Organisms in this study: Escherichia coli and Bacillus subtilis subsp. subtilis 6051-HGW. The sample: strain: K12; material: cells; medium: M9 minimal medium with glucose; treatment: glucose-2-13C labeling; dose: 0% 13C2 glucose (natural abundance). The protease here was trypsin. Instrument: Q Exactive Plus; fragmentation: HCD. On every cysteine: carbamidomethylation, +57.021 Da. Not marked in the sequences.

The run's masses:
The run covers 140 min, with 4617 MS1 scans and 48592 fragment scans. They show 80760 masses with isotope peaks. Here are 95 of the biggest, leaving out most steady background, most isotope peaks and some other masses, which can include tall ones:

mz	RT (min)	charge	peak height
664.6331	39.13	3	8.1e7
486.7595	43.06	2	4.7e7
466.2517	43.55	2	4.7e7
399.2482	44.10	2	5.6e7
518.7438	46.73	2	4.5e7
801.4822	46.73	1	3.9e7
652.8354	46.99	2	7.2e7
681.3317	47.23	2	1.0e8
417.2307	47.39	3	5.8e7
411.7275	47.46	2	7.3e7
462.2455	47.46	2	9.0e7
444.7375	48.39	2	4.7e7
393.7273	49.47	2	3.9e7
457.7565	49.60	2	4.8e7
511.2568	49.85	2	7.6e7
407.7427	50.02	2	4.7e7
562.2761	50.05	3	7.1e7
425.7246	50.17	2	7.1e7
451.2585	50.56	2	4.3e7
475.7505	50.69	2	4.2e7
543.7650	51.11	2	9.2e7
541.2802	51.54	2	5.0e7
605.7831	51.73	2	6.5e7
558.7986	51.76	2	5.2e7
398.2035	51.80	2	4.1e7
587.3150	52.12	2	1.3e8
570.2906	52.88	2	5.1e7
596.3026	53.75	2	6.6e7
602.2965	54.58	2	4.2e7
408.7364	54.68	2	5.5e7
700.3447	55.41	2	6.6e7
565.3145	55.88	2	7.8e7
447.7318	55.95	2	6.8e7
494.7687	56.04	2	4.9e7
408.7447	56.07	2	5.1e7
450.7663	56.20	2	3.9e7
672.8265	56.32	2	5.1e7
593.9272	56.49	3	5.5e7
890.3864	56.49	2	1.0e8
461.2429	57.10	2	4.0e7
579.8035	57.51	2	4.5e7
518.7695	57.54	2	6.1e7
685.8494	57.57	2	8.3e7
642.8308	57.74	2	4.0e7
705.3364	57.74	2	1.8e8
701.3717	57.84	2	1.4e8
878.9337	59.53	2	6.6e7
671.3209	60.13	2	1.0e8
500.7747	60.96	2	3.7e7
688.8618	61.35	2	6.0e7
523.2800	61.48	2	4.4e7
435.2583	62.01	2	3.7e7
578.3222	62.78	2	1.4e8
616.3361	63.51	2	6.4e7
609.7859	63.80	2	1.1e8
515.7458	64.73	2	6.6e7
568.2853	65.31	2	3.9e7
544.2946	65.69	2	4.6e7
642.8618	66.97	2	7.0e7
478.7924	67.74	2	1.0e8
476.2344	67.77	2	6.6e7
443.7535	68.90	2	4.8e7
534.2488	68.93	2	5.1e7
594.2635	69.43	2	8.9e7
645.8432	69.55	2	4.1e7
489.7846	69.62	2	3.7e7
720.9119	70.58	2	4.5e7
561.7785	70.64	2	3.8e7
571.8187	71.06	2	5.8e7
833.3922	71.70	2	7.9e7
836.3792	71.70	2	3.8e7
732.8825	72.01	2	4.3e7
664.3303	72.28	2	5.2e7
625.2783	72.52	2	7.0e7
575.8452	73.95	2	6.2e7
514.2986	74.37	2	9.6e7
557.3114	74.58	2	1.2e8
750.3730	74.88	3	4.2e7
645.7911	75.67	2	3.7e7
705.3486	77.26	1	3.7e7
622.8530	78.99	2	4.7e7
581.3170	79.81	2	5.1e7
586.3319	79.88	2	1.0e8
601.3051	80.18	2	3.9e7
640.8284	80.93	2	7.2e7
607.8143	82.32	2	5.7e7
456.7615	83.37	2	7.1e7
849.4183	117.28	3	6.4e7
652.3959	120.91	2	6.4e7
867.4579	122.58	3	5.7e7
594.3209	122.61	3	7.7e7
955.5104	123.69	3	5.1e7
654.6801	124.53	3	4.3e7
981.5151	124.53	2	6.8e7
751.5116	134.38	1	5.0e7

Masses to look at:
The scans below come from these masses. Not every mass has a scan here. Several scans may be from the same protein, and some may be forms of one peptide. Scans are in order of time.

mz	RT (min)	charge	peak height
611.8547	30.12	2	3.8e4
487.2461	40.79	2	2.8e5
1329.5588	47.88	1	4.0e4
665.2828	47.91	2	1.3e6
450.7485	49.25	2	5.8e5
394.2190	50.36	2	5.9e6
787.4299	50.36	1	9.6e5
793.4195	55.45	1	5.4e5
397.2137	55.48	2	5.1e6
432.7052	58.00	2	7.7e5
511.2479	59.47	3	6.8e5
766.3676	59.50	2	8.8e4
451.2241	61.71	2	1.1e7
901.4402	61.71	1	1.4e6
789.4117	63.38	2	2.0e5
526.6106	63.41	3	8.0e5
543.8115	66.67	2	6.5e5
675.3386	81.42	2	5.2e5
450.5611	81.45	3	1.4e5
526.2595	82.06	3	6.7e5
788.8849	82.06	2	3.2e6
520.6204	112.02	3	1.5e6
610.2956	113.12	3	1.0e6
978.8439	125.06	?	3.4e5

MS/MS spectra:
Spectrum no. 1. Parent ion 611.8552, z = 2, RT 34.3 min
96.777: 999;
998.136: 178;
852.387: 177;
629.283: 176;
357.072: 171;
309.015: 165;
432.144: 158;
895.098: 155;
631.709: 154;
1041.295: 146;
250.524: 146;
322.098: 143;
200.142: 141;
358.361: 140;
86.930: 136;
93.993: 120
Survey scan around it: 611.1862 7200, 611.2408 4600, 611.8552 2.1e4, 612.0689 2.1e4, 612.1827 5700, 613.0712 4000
Call: not identified

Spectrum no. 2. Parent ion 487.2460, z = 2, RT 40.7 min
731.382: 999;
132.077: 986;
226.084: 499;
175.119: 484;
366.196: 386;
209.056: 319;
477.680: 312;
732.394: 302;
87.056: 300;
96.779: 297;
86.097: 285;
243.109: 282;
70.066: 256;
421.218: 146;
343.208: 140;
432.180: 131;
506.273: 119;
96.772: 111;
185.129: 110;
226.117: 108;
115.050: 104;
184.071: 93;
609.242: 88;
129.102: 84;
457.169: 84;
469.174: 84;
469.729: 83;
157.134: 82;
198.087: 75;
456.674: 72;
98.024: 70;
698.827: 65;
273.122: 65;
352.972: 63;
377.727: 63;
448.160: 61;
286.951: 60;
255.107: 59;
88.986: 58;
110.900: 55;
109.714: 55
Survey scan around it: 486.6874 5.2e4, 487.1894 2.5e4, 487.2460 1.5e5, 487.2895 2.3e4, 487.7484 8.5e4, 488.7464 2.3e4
Call: NQPQYPAR
Confidence in the match: 98%
Labelled peaks:
| m/z | ion |
|---|---|
| 731.382 | y6 |
| 226.084 | b2-NH3 |
| 175.119 | y1 |
| 366.196 | y6^2+ |
| 87.056 | a1 |
| 243.109 | b2 |
| 70.066 | imm. P |
| 343.208 | y3 |
| 506.273 | y4 |
| 226.117 | internal-QP |

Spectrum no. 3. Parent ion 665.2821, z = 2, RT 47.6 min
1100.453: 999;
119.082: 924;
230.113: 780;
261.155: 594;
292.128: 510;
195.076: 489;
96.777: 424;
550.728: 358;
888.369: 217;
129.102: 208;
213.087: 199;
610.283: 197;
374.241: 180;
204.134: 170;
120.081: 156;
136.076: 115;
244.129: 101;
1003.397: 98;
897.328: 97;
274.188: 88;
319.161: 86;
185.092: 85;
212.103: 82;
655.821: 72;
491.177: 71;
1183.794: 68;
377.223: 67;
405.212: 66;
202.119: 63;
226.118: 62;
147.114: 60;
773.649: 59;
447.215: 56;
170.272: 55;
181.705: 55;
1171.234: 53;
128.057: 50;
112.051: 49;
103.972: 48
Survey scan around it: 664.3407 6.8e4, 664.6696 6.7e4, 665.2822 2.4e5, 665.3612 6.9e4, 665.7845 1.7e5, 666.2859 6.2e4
Call: TQPDYDYQDGK
Confidence in the match: 99%
Labelled peaks:
| m/z | ion |
|---|---|
| 1100.453 | y9 |
| 230.113 | b2 |
| 292.128 | internal-YQ |
| 550.728 | y9^2+ |
| 888.369 | y7 |
| 129.102 | y1-H2O |
| 213.087 | b2-NH3 |
| 610.283 | y5 |
| 204.134 | y2 |
| 136.076 | imm. Y |
| 1003.397 | y8 |
| 319.161 | y3 |
| 212.103 | b2-H2O |
| 491.177 | internal-PDYD |
| 202.119 | a2 |
| 226.118 | internal-QP |
| 147.114 | y1 |
| 447.215 | y4 |

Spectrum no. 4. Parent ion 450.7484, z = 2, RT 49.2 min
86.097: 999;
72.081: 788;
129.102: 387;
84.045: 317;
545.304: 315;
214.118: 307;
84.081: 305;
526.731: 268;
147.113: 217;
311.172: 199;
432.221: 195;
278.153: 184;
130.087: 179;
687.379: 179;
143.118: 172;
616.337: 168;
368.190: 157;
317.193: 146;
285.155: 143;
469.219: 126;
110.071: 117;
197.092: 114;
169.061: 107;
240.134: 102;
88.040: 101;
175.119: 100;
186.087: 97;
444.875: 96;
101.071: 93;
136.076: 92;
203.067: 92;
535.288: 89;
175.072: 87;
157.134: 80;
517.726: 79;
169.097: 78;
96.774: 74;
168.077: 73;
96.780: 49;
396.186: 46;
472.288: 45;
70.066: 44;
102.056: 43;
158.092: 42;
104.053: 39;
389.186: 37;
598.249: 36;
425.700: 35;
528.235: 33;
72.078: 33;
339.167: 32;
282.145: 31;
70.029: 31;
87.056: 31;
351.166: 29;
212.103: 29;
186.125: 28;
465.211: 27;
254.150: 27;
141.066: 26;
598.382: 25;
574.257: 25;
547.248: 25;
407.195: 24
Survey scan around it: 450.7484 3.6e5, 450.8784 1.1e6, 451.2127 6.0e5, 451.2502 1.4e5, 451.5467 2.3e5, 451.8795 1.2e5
Call: VNAALDAAR
Confidence in the match: 99%
Labelled peaks:
| m/z | ion |
|---|---|
| 86.097 | imm. L/I |
| 72.081 | imm. V |
| 545.304 | y5 |
| 214.118 | b2 |
| 432.221 | y4 |
| 687.379 | y7 |
| 616.337 | y6 |
| 317.193 | y3 |
| 285.155 | b3 |
| 197.092 | b2-NH3 |
| 88.040 | imm. D |
| 175.119 | y1 |
| 186.087 | internal-NA |
| 158.092 | y1-NH3 |
| 339.167 | b4-NH3 |
| 87.056 | imm. N |
| 186.125 | a2 |

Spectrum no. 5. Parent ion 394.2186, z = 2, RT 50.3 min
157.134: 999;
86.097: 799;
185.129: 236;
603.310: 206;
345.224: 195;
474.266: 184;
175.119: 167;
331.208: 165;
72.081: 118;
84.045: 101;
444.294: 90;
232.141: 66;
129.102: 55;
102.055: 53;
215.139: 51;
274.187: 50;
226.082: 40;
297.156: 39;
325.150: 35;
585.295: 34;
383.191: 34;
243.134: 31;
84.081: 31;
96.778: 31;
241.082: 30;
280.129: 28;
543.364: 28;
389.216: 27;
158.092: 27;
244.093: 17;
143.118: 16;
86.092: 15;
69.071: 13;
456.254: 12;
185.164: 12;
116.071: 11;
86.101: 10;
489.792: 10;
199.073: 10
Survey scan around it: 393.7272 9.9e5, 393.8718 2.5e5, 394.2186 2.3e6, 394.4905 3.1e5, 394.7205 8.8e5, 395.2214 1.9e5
Call: ALEEGIR
Confidence in the match: 98%
Labelled peaks:
| m/z | ion |
|---|---|
| 157.134 | a2 |
| 86.097 | imm. L/I |
| 185.129 | b2 |
| 603.310 | y5 |
| 345.224 | y3 |
| 474.266 | y4 |
| 175.119 | y1 |
| 84.045 | imm. E-H2O |
| 102.055 | imm. E |
| 215.139 | internal-LE-CO |
| 585.295 | y5-H2O |
| 243.134 | internal-LE |
| 158.092 | y1-NH3 |
| 456.254 | y4-H2O |

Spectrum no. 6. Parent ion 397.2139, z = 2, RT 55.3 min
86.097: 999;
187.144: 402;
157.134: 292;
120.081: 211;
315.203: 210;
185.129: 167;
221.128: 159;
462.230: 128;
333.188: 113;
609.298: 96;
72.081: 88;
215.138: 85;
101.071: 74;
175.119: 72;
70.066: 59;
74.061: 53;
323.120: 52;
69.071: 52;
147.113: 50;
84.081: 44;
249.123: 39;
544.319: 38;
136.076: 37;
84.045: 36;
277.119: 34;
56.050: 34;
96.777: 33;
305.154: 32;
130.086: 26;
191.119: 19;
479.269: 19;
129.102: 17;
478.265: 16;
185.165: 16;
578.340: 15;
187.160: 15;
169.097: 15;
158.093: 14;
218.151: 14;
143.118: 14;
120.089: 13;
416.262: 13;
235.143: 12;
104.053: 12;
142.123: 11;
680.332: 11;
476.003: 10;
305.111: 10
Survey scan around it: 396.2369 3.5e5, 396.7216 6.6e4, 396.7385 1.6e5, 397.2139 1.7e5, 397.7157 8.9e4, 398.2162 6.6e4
Call: IAFESAR
Confidence in the match: 99%
Labelled peaks:
| m/z | ion |
|---|---|
| 86.097 | imm. L/I |
| 157.134 | a2 |
| 120.081 | imm. F |
| 185.129 | b2 |
| 462.230 | y4 |
| 333.188 | y3 |
| 609.298 | y5 |
| 175.119 | y1 |
| 249.123 | internal-FE-CO |
| 84.045 | imm. E-H2O |
| 277.119 | internal-FE |
| 305.154 | y5^2+ |
| 158.093 | y1-NH3 |
| 680.332 | y6 |

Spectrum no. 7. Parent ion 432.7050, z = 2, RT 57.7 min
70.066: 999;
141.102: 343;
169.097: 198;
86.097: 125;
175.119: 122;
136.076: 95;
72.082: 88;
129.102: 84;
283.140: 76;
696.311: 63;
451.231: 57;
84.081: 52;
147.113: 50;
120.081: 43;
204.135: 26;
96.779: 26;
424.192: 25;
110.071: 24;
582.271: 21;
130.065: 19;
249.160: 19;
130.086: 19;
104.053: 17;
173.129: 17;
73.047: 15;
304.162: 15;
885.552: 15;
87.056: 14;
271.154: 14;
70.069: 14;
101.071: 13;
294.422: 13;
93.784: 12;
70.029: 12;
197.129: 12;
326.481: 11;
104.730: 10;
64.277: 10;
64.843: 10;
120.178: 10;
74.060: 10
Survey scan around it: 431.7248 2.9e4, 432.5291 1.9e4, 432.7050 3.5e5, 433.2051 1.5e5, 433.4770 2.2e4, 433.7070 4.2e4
Call: PANMFER
Confidence in the match: 95%
Labelled peaks:
| m/z | ion |
|---|---|
| 70.066 | imm. P |
| 141.102 | a2 |
| 169.097 | b2 |
| 175.119 | y1 |
| 283.140 | b3 |
| 696.311 | y5 |
| 451.231 | y3 |
| 120.081 | imm. F |
| 424.192 | precursor-NH3^2+ |
| 582.271 | y4 |
| 104.053 | imm. M |
| 304.162 | y2 |
| 87.056 | imm. N |

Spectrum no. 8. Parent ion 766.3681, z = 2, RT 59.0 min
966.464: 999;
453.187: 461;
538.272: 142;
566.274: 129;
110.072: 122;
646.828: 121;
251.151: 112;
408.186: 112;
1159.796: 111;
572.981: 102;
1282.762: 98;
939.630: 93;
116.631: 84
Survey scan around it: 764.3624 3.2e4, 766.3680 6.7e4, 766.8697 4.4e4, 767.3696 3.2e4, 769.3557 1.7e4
Call: WEHLPPDQQPER
Confidence in the match: 60%
Labelled peaks:
| m/z | ion |
|---|---|
| 966.464 | y8 |
| 453.187 | b3 |
| 566.274 | b4 |
| 110.072 | imm. H |
| 251.151 | internal-HL |

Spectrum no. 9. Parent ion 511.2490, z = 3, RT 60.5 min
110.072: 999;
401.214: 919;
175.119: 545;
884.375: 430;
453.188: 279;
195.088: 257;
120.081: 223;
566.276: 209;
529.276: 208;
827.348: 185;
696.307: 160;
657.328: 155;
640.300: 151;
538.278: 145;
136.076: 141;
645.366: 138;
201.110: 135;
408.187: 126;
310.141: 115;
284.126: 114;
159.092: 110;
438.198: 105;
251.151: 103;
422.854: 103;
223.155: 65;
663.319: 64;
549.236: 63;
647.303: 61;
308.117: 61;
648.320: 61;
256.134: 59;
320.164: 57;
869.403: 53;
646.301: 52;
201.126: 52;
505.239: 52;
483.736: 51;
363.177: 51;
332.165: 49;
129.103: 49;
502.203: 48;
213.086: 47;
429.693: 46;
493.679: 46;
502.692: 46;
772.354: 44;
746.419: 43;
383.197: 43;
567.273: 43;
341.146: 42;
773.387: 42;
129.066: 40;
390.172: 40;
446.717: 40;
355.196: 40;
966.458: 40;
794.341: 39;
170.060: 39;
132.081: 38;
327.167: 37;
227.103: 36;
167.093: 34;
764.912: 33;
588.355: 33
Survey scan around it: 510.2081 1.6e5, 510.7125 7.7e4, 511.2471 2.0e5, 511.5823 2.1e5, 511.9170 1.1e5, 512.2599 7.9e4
Call: WEHLPPDQQPER
Confidence in the match: 99%
Labelled peaks:
| m/z | ion |
|---|---|
| 110.072 | imm. H |
| 401.214 | y3 |
| 175.119 | y1 |
| 453.188 | b3 |
| 566.276 | b4 |
| 529.276 | y4 |
| 657.328 | y5 |
| 640.300 | y5-NH3 |
| 538.278 | a4 |
| 201.110 | y3^2+ |
| 310.141 | internal-PPD |
| 159.092 | imm. W |
| 438.198 | b7^2+ |
| 251.151 | internal-HL |
| 223.155 | internal-HL-CO |
| 663.319 | b5 |
| 256.134 | y4-H2O^2+ |
| 320.164 | y5-H2O^2+ |
| 869.403 | y7 |
| 505.239 | precursor-H2O^3+ |
| 483.736 | y8^2+ |
| 332.165 | b5^2+ |
| 213.086 | internal-PD |
| 772.354 | y6 |
| 383.197 | y3-H2O |
| 341.146 | internal-PDQ |
| 966.458 | y8 |
| 227.103 | internal-PE |

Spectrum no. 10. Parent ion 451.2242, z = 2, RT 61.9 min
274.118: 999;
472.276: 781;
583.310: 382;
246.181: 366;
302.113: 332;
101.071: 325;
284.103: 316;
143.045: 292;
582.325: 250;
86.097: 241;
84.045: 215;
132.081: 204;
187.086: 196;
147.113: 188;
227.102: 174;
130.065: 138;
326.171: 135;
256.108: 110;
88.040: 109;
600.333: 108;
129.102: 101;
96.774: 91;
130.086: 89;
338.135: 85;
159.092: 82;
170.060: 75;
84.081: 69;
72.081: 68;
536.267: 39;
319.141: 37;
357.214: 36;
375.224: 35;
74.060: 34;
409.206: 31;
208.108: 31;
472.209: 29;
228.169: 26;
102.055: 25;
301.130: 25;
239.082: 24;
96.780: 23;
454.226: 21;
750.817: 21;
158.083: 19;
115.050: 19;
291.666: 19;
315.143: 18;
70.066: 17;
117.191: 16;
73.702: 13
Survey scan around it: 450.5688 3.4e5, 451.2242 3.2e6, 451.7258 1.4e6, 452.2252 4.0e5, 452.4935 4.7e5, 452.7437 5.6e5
Call: DWQPEVK
Confidence in the match: 99%
Labelled peaks:
| m/z | ion |
|---|---|
| 274.118 | a2 |
| 472.276 | y4 |
| 583.310 | y5-NH3 |
| 246.181 | y2 |
| 302.113 | b2 |
| 101.071 | imm. Q |
| 284.103 | b2-H2O |
| 582.325 | y5-H2O |
| 84.045 | imm. E-H2O |
| 147.113 | y1 |
| 227.102 | internal-PE |
| 326.171 | internal-PEV |
| 88.040 | a1 |
| 600.333 | y5 |
| 129.102 | y1-H2O |
| 130.086 | y1-NH3 |
| 159.092 | imm. W |
| 84.081 | imm. K-NH3 |
| 72.081 | imm. V |
| 357.214 | y3-H2O |
| 375.224 | y3 |
| 228.169 | y2-H2O |
| 102.055 | imm. E |
| 454.226 | internal-QPEV |
| 291.666 | y5-H2O^2+ |
| 315.143 | internal-WQ |
| 70.066 | imm. P |

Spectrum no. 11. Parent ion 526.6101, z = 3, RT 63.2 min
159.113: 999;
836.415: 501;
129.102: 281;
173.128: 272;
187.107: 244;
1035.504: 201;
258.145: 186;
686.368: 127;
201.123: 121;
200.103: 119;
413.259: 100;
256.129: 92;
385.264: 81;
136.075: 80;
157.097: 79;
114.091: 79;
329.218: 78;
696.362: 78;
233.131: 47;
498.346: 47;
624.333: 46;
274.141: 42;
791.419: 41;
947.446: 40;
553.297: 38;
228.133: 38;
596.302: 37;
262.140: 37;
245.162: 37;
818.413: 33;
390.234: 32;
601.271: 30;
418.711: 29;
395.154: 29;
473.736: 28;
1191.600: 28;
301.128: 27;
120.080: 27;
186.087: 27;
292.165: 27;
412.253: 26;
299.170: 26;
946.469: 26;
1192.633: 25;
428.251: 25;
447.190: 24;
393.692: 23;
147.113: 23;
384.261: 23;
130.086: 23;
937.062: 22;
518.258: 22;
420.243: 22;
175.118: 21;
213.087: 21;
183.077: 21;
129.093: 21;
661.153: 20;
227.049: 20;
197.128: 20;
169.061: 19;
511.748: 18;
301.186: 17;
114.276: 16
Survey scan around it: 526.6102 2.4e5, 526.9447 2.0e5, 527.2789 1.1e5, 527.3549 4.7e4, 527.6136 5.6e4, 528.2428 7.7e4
Call: SVSLGVAQPDAYKDK
Confidence in the match: 99%
Labelled peaks:
| m/z | ion |
|---|---|
| 159.113 | a2 |
| 836.415 | y7 |
| 129.102 | y1-H2O |
| 173.128 | internal-SL-CO |
| 187.107 | b2 |
| 1035.504 | y9 |
| 258.145 | internal-SLG |
| 201.123 | internal-SL |
| 200.103 | internal-AQ |
| 256.129 | b3-H2O |
| 136.075 | imm. Y |
| 157.097 | internal-GV |
| 696.362 | y13^2+ |
| 624.333 | y5 |
| 274.141 | b3 |
| 947.446 | y8-NH3 |
| 553.297 | y4 |
| 228.133 | internal-GVA |
| 596.302 | y11^2+ |
| 262.140 | y2 |
| 390.234 | y3 |
| 418.711 | y7^2+ |
| 473.736 | y8-H2O^2+ |
| 1191.600 | y11 |
| 292.165 | internal-YK |
| 299.170 | internal-VAQ |
| 946.469 | y8-H2O |
| 447.190 | internal-PDAY |
| 147.113 | y1 |
| 130.086 | y1-NH3 |
| 518.258 | y9^2+ |
| 213.087 | internal-PD |

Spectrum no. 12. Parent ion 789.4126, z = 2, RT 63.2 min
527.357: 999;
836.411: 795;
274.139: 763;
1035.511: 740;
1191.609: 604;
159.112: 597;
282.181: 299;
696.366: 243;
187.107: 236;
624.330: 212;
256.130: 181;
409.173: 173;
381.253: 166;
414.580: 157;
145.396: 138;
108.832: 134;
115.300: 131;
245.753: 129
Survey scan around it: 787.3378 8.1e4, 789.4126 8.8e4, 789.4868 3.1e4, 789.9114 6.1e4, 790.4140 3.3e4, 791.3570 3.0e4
Same neutral mass as scan 11, in a different charge state and at about the same time. The peaks in common include scan 11's b2, b3, y5, y7, y9, y11 and y13^2+.
Call: SVSLGVAQPDAYKDK
Confidence in the match: 90%
Labelled peaks:
| m/z | ion |
|---|---|
| 836.411 | y7 |
| 274.139 | b3 |
| 1035.511 | y9 |
| 1191.609 | y11 |
| 159.112 | a2 |
| 696.366 | y13^2+ |
| 187.107 | b2 |
| 624.330 | y5 |
| 256.130 | b3-H2O |

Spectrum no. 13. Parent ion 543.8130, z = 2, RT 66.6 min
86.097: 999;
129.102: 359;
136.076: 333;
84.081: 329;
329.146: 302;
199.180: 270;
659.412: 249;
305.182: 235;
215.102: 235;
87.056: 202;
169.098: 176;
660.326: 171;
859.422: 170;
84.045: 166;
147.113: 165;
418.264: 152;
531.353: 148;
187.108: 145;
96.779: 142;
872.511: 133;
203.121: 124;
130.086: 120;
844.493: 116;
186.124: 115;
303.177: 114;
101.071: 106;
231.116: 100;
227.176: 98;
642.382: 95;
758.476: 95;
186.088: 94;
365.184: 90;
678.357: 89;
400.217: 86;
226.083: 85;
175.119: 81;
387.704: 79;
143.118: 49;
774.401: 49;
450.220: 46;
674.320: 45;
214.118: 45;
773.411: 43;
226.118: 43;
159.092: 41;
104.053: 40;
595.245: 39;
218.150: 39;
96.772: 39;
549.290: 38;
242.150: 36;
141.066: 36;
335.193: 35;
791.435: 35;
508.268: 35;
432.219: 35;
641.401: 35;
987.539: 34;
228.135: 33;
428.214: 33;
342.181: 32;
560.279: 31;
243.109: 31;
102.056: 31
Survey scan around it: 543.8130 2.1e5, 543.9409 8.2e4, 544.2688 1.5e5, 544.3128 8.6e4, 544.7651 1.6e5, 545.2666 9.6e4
Call: VDNVQILSAK
Confidence in the match: 99%
Labelled peaks:
| m/z | ion |
|---|---|
| 86.097 | imm. L/I |
| 129.102 | y1-H2O |
| 84.081 | imm. K-NH3 |
| 329.146 | b3 |
| 199.180 | internal-IL-CO |
| 659.412 | y6 |
| 305.182 | y3 |
| 215.102 | b2 |
| 87.056 | imm. N |
| 84.045 | imm. Q-NH3 |
| 147.113 | y1 |
| 418.264 | y4 |
| 531.353 | y5 |
| 187.108 | a2 |
| 130.086 | y1-NH3 |
| 186.124 | internal-NV-CO |
| 101.071 | imm. Q |
| 227.176 | internal-IL |
| 642.382 | y6-NH3 |
| 758.476 | y7 |
| 400.217 | a4 |
| 214.118 | internal-NV |
| 218.150 | y2 |
| 242.150 | internal-QI |
| 641.401 | y6-H2O |
| 987.539 | y9 |
| 228.135 | internal-VQ |
| 428.214 | b4 |

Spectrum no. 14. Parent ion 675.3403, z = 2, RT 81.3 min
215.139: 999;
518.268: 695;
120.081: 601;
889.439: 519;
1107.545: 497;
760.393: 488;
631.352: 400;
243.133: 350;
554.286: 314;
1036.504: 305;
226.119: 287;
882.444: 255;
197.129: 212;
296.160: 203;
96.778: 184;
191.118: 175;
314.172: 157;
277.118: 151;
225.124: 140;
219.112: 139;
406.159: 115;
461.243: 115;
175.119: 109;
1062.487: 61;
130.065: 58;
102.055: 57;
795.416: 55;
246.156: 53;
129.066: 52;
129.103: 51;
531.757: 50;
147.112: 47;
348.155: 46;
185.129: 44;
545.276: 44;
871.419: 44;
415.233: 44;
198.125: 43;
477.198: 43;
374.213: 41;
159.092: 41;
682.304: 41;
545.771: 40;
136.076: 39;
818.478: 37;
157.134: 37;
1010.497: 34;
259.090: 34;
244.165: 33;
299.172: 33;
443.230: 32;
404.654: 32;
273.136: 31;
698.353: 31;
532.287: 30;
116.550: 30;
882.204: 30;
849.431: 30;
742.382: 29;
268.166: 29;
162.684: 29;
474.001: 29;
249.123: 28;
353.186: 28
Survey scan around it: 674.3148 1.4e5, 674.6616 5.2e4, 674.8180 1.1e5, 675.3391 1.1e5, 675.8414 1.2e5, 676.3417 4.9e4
Call: EIAFEELGSQAR
Confidence in the match: 99%
Labelled peaks:
| m/z | ion |
|---|---|
| 215.139 | a2 |
| 518.268 | y5 |
| 120.081 | imm. F |
| 889.439 | b8 |
| 1107.545 | y10 |
| 760.393 | y7 |
| 631.352 | y6 |
| 243.133 | b2 |
| 1036.504 | y9 |
| 296.160 | b3-H2O |
| 191.118 | internal-AF-CO |
| 314.172 | b3 |
| 277.118 | internal-FE |
| 225.124 | b2-H2O |
| 219.112 | internal-AF |
| 406.159 | internal-FEE |
| 461.243 | b4 |
| 175.119 | y1 |
| 102.055 | a1 |
| 246.156 | y2 |
| 348.155 | internal-AFE |
| 185.129 | internal-IA |
| 545.276 | y10-H2O^2+ |
| 871.419 | b8-H2O |
| 477.198 | internal-AFEE |
| 374.213 | y3 |
| 157.134 | internal-IA-CO |
| 259.090 | internal-EE |
| 443.230 | b4-H2O |
| 742.382 | y7-H2O |
| 249.123 | internal-FE-CO |

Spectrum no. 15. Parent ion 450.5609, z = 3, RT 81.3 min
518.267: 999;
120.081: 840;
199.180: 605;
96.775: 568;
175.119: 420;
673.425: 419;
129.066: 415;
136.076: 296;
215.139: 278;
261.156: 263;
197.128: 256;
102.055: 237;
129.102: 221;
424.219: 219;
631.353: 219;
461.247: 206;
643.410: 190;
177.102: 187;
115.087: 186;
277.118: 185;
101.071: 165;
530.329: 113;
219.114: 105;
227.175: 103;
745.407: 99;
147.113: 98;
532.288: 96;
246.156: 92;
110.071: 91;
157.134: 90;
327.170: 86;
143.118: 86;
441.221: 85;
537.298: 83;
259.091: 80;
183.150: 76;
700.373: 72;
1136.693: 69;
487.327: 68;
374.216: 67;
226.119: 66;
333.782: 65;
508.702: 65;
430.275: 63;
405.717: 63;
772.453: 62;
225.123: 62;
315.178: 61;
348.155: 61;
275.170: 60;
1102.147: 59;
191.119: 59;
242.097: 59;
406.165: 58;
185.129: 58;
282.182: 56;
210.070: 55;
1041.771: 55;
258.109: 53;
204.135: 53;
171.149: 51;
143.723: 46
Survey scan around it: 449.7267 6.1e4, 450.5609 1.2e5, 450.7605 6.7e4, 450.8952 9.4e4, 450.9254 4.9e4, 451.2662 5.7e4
Same neutral mass as scan 14, at another charge and at about the same time. Shared peaks include that scan's y1, y2, y3, y5 and y6.
Call: EIAFEELGSQAR
Confidence in the match: 99%
Labelled peaks:
| m/z | ion |
|---|---|
| 518.267 | y5 |
| 120.081 | imm. F |
| 175.119 | y1 |
| 215.139 | a2 |
| 102.055 | a1 |
| 631.353 | y6 |
| 101.071 | imm. Q |
| 246.156 | y2 |
| 374.216 | y3 |
| 225.123 | b2-H2O |
| 348.155 | internal-AFE |

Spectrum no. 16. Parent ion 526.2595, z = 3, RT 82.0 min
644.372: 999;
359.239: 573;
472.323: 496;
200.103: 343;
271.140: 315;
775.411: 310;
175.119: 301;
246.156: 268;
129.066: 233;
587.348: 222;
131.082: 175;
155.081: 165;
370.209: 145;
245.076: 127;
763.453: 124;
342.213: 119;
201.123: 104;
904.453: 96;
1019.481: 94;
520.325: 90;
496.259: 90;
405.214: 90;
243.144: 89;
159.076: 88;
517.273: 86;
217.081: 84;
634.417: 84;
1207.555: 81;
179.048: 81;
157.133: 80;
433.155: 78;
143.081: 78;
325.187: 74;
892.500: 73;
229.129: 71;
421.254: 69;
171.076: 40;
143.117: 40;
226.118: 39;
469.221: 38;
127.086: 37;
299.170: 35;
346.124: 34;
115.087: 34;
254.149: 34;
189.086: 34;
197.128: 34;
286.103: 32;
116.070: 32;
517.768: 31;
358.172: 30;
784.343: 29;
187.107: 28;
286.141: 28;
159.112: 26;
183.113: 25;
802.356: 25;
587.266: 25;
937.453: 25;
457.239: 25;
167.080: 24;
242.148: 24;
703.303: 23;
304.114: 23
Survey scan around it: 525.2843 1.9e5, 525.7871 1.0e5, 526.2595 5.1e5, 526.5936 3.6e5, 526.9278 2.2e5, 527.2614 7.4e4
Call: GAAAVSTDEMGDIIAR
Confidence in the match: 99%
Labelled peaks:
| m/z | ion |
|---|---|
| 644.372 | y6 |
| 359.239 | y3 |
| 472.323 | y4 |
| 200.103 | b3 |
| 271.140 | b4 |
| 775.411 | y7 |
| 175.119 | y1 |
| 246.156 | y2 |
| 129.066 | b2 |
| 587.348 | y5 |
| 370.209 | b5 |
| 245.076 | internal-DE |
| 342.213 | y3-NH3 |
| 904.453 | y8 |
| 1019.481 | y9 |
| 243.144 | a4 |
| 217.081 | internal-TD |
| 1207.555 | y11 |
| 433.155 | internal-STDE |
| 143.081 | internal-AA |
| 229.129 | y2-NH3 |
| 171.076 | internal-ST-H2O |
| 346.124 | internal-TDE |
| 115.087 | internal-AA-CO |
| 189.086 | internal-ST |
| 286.103 | internal-STD-H2O |
| 784.343 | b9-H2O |
| 187.107 | internal-VS |
| 286.141 | internal-GDI |
| 159.112 | internal-VS-CO |
| 802.356 | b9 |
| 457.239 | b6 |
| 242.148 | internal-AAV |
| 304.114 | internal-STD |

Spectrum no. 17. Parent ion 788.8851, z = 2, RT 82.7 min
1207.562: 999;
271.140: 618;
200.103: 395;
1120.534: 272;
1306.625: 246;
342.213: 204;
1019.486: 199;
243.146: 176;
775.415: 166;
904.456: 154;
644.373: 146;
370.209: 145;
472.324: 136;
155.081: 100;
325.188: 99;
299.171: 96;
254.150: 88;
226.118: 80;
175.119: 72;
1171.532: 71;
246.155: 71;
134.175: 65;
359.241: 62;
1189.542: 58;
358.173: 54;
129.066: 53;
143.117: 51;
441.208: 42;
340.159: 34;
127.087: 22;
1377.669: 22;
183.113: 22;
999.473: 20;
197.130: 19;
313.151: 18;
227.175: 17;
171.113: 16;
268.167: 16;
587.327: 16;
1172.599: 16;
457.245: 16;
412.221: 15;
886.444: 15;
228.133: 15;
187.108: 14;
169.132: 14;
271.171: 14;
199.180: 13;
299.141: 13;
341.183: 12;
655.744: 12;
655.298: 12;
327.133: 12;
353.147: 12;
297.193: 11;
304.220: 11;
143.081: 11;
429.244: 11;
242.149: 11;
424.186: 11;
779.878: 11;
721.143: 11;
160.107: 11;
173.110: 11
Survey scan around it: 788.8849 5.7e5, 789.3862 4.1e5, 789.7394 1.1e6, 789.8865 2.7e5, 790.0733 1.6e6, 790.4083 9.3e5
The same neutral mass as scan 16, in a different charge state. The peaks in common include that scan's y2, y3, y4, y6, y7, y8, y9 and y11.
Call: GAAAVSTDEMGDIIAR
Confidence in the match: 99%
Labelled peaks:
| m/z | ion |
|---|---|
| 1207.562 | y11 |
| 271.140 | b4 |
| 200.103 | b3 |
| 1120.534 | y10 |
| 1306.625 | y12 |
| 342.213 | y3-NH3 |
| 1019.486 | y9 |
| 243.146 | a4 |
| 775.415 | y7 |
| 904.456 | y8 |
| 644.373 | y6 |
| 370.209 | b5 |
| 472.324 | y4 |
| 175.119 | y1 |
| 246.155 | y2 |
| 359.241 | y3 |
| 1189.542 | y11-H2O |
| 129.066 | b2 |
| 143.117 | internal-AV-CO |
| 1377.669 | y13 |
| 227.175 | internal-II |
| 171.113 | internal-AV |
| 457.245 | b6 |
| 886.444 | y8-H2O |
| 187.108 | internal-VS |
| 199.180 | internal-II-CO |
| 655.298 | b8-H2O |
| 143.081 | internal-AA |
| 429.244 | a6 |
| 242.149 | internal-AAV |
| 779.878 | precursor-H2O^2+ |

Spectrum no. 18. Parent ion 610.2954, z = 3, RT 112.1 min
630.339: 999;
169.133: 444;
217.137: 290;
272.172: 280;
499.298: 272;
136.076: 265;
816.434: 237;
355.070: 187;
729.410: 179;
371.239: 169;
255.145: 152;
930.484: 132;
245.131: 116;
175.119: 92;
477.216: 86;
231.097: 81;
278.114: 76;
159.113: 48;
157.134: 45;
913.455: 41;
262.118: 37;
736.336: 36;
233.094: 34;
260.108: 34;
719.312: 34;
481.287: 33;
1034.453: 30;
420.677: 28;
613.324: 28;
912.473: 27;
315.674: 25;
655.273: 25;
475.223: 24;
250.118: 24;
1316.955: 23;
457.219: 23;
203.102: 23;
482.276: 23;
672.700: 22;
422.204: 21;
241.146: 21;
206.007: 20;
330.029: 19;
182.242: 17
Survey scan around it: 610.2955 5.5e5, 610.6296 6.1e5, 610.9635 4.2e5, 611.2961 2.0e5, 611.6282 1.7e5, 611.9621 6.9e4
Call: LMTEFNYNSVMQVPR
Confidence in the match: 99%
Labelled peaks:
| m/z | ion |
|---|---|
| 630.339 | y5 |
| 217.137 | a2 |
| 272.172 | y2 |
| 499.298 | y4 |
| 136.076 | imm. Y |
| 816.434 | y7 |
| 729.410 | y6 |
| 371.239 | y3 |
| 255.145 | y2-NH3 |
| 930.484 | y8 |
| 245.131 | b2 |
| 175.119 | y1 |
| 231.097 | internal-TE |
| 278.114 | internal-NY |
| 913.455 | y8-NH3 |
| 262.118 | internal-FN |
| 736.336 | b6 |
| 233.094 | internal-MT |
| 260.108 | internal-MQ |
| 719.312 | b6-NH3 |
| 481.287 | y4-H2O |
| 912.473 | y8-H2O |
| 315.674 | y5^2+ |
| 475.223 | b4 |
| 250.118 | internal-NY-CO |
| 203.102 | internal-TE-CO |
| 482.276 | y4-NH3 |

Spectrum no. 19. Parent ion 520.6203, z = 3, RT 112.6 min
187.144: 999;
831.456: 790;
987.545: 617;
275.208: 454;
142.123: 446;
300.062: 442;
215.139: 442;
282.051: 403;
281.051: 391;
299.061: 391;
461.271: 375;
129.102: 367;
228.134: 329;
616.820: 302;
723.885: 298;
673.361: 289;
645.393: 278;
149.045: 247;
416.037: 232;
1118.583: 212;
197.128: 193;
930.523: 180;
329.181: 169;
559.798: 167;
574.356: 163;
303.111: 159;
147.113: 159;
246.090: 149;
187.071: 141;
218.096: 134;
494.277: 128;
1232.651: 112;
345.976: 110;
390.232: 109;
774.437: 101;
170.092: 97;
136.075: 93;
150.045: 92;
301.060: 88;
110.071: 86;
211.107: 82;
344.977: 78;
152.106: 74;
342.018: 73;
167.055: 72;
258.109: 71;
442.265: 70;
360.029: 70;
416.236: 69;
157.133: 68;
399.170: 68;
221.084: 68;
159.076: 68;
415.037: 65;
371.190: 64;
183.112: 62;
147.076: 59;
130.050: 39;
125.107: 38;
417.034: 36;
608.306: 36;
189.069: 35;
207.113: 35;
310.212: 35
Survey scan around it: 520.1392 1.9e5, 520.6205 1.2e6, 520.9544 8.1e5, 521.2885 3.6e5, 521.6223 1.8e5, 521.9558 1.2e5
Call: ITLNMGVGEAIADKK
Confidence in the match: 99%
Labelled peaks:
| m/z | ion |
|---|---|
| 187.144 | a2 |
| 831.456 | y8 |
| 987.545 | y10 |
| 275.208 | y2 |
| 215.139 | b2 |
| 461.271 | y4 |
| 129.102 | y1-H2O |
| 228.134 | internal-LN |
| 616.820 | y12^2+ |
| 723.885 | y14^2+ |
| 673.361 | y13^2+ |
| 645.393 | y6 |
| 1118.583 | y11 |
| 197.128 | b2-H2O |
| 930.523 | y9 |
| 329.181 | internal-TLN |
| 559.798 | y11^2+ |
| 574.356 | y5 |
| 303.111 | internal-NMG |
| 147.113 | y1 |
| 246.090 | internal-NM |
| 187.071 | internal-GE |
| 218.096 | internal-NM-CO |
| 494.277 | y10^2+ |
| 390.232 | y3 |
| 774.437 | y7 |
| 258.109 | internal-GEA |
| 442.265 | b4 |
| 416.236 | y8^2+ |
| 159.076 | internal-GE-CO |
| 371.190 | internal-GEAI |
| 608.306 | y12-NH3^2+ |
| 189.069 | internal-MG |
| 310.212 | b3-H2O |

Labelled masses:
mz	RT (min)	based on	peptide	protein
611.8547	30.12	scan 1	no label	-
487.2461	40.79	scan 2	NQPQYPAR	tonB
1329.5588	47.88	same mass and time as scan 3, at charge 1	TQPDYDYQDGK	yggE
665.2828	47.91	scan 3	TQPDYDYQDGK	yggE
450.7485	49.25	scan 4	VNAALDAAR	argB
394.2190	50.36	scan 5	ALEEGIR	leuB
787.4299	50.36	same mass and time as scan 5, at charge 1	ALEEGIR	leuB
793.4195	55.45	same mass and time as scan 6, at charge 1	IAFESAR	leuB
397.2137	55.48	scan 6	IAFESAR	leuB
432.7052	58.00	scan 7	PANMFER	tonB
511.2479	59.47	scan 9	WEHLPPDQQPER	leuB
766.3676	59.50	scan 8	WEHLPPDQQPER (uncertain)	leuB, if the peptide is right
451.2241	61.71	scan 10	DWQPEVK	secB
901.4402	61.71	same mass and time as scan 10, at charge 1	DWQPEVK	secB
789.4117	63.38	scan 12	SVSLGVAQPDAYKDK	yggE
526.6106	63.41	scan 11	SVSLGVAQPDAYKDK	yggE
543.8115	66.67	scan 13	VDNVQILSAK	tonB
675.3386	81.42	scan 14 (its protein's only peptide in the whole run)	EIAFEELGSQAR	ybjQ (rests on one peptide)
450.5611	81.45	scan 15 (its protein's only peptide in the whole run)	EIAFEELGSQAR	ybjQ (rests on one peptide)
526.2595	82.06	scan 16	GAAAVSTDEMGDIIAR	leuB
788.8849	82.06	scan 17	GAAAVSTDEMGDIIAR	leuB
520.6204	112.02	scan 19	ITLNMGVGEAIADKK	rplE
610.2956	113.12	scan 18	LMTEFNYNSVMQVPR	rplE
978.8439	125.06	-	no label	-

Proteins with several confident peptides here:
- Scans 2, 7 and 13: 3 peptides of Protein TonB (tonB, P02929). These scans cover residues 159-166 and 188-204 of its 239 residues.
- Scans 3, 11 and 12: 2 peptides of Uncharacterized protein YggE (yggE, P0ADS7). These scans cover residues 93-103 and 142-156 of its 246 residues.
- Scans 5, 6, 9, 16 and 17: 4 peptides of 3-isopropylmalate dehydrogenase (leuB, P30125). These scans cover residues 81-92, 178-184, 329-335 and 342-357 of its 363 residues. Scan 8 may belong here too.
- Scans 18 and 19: 2 peptides of Large ribosomal subunit protein uL5 (rplE, P62401). These scans cover residues 16-30 and 34-48 of its 179 residues.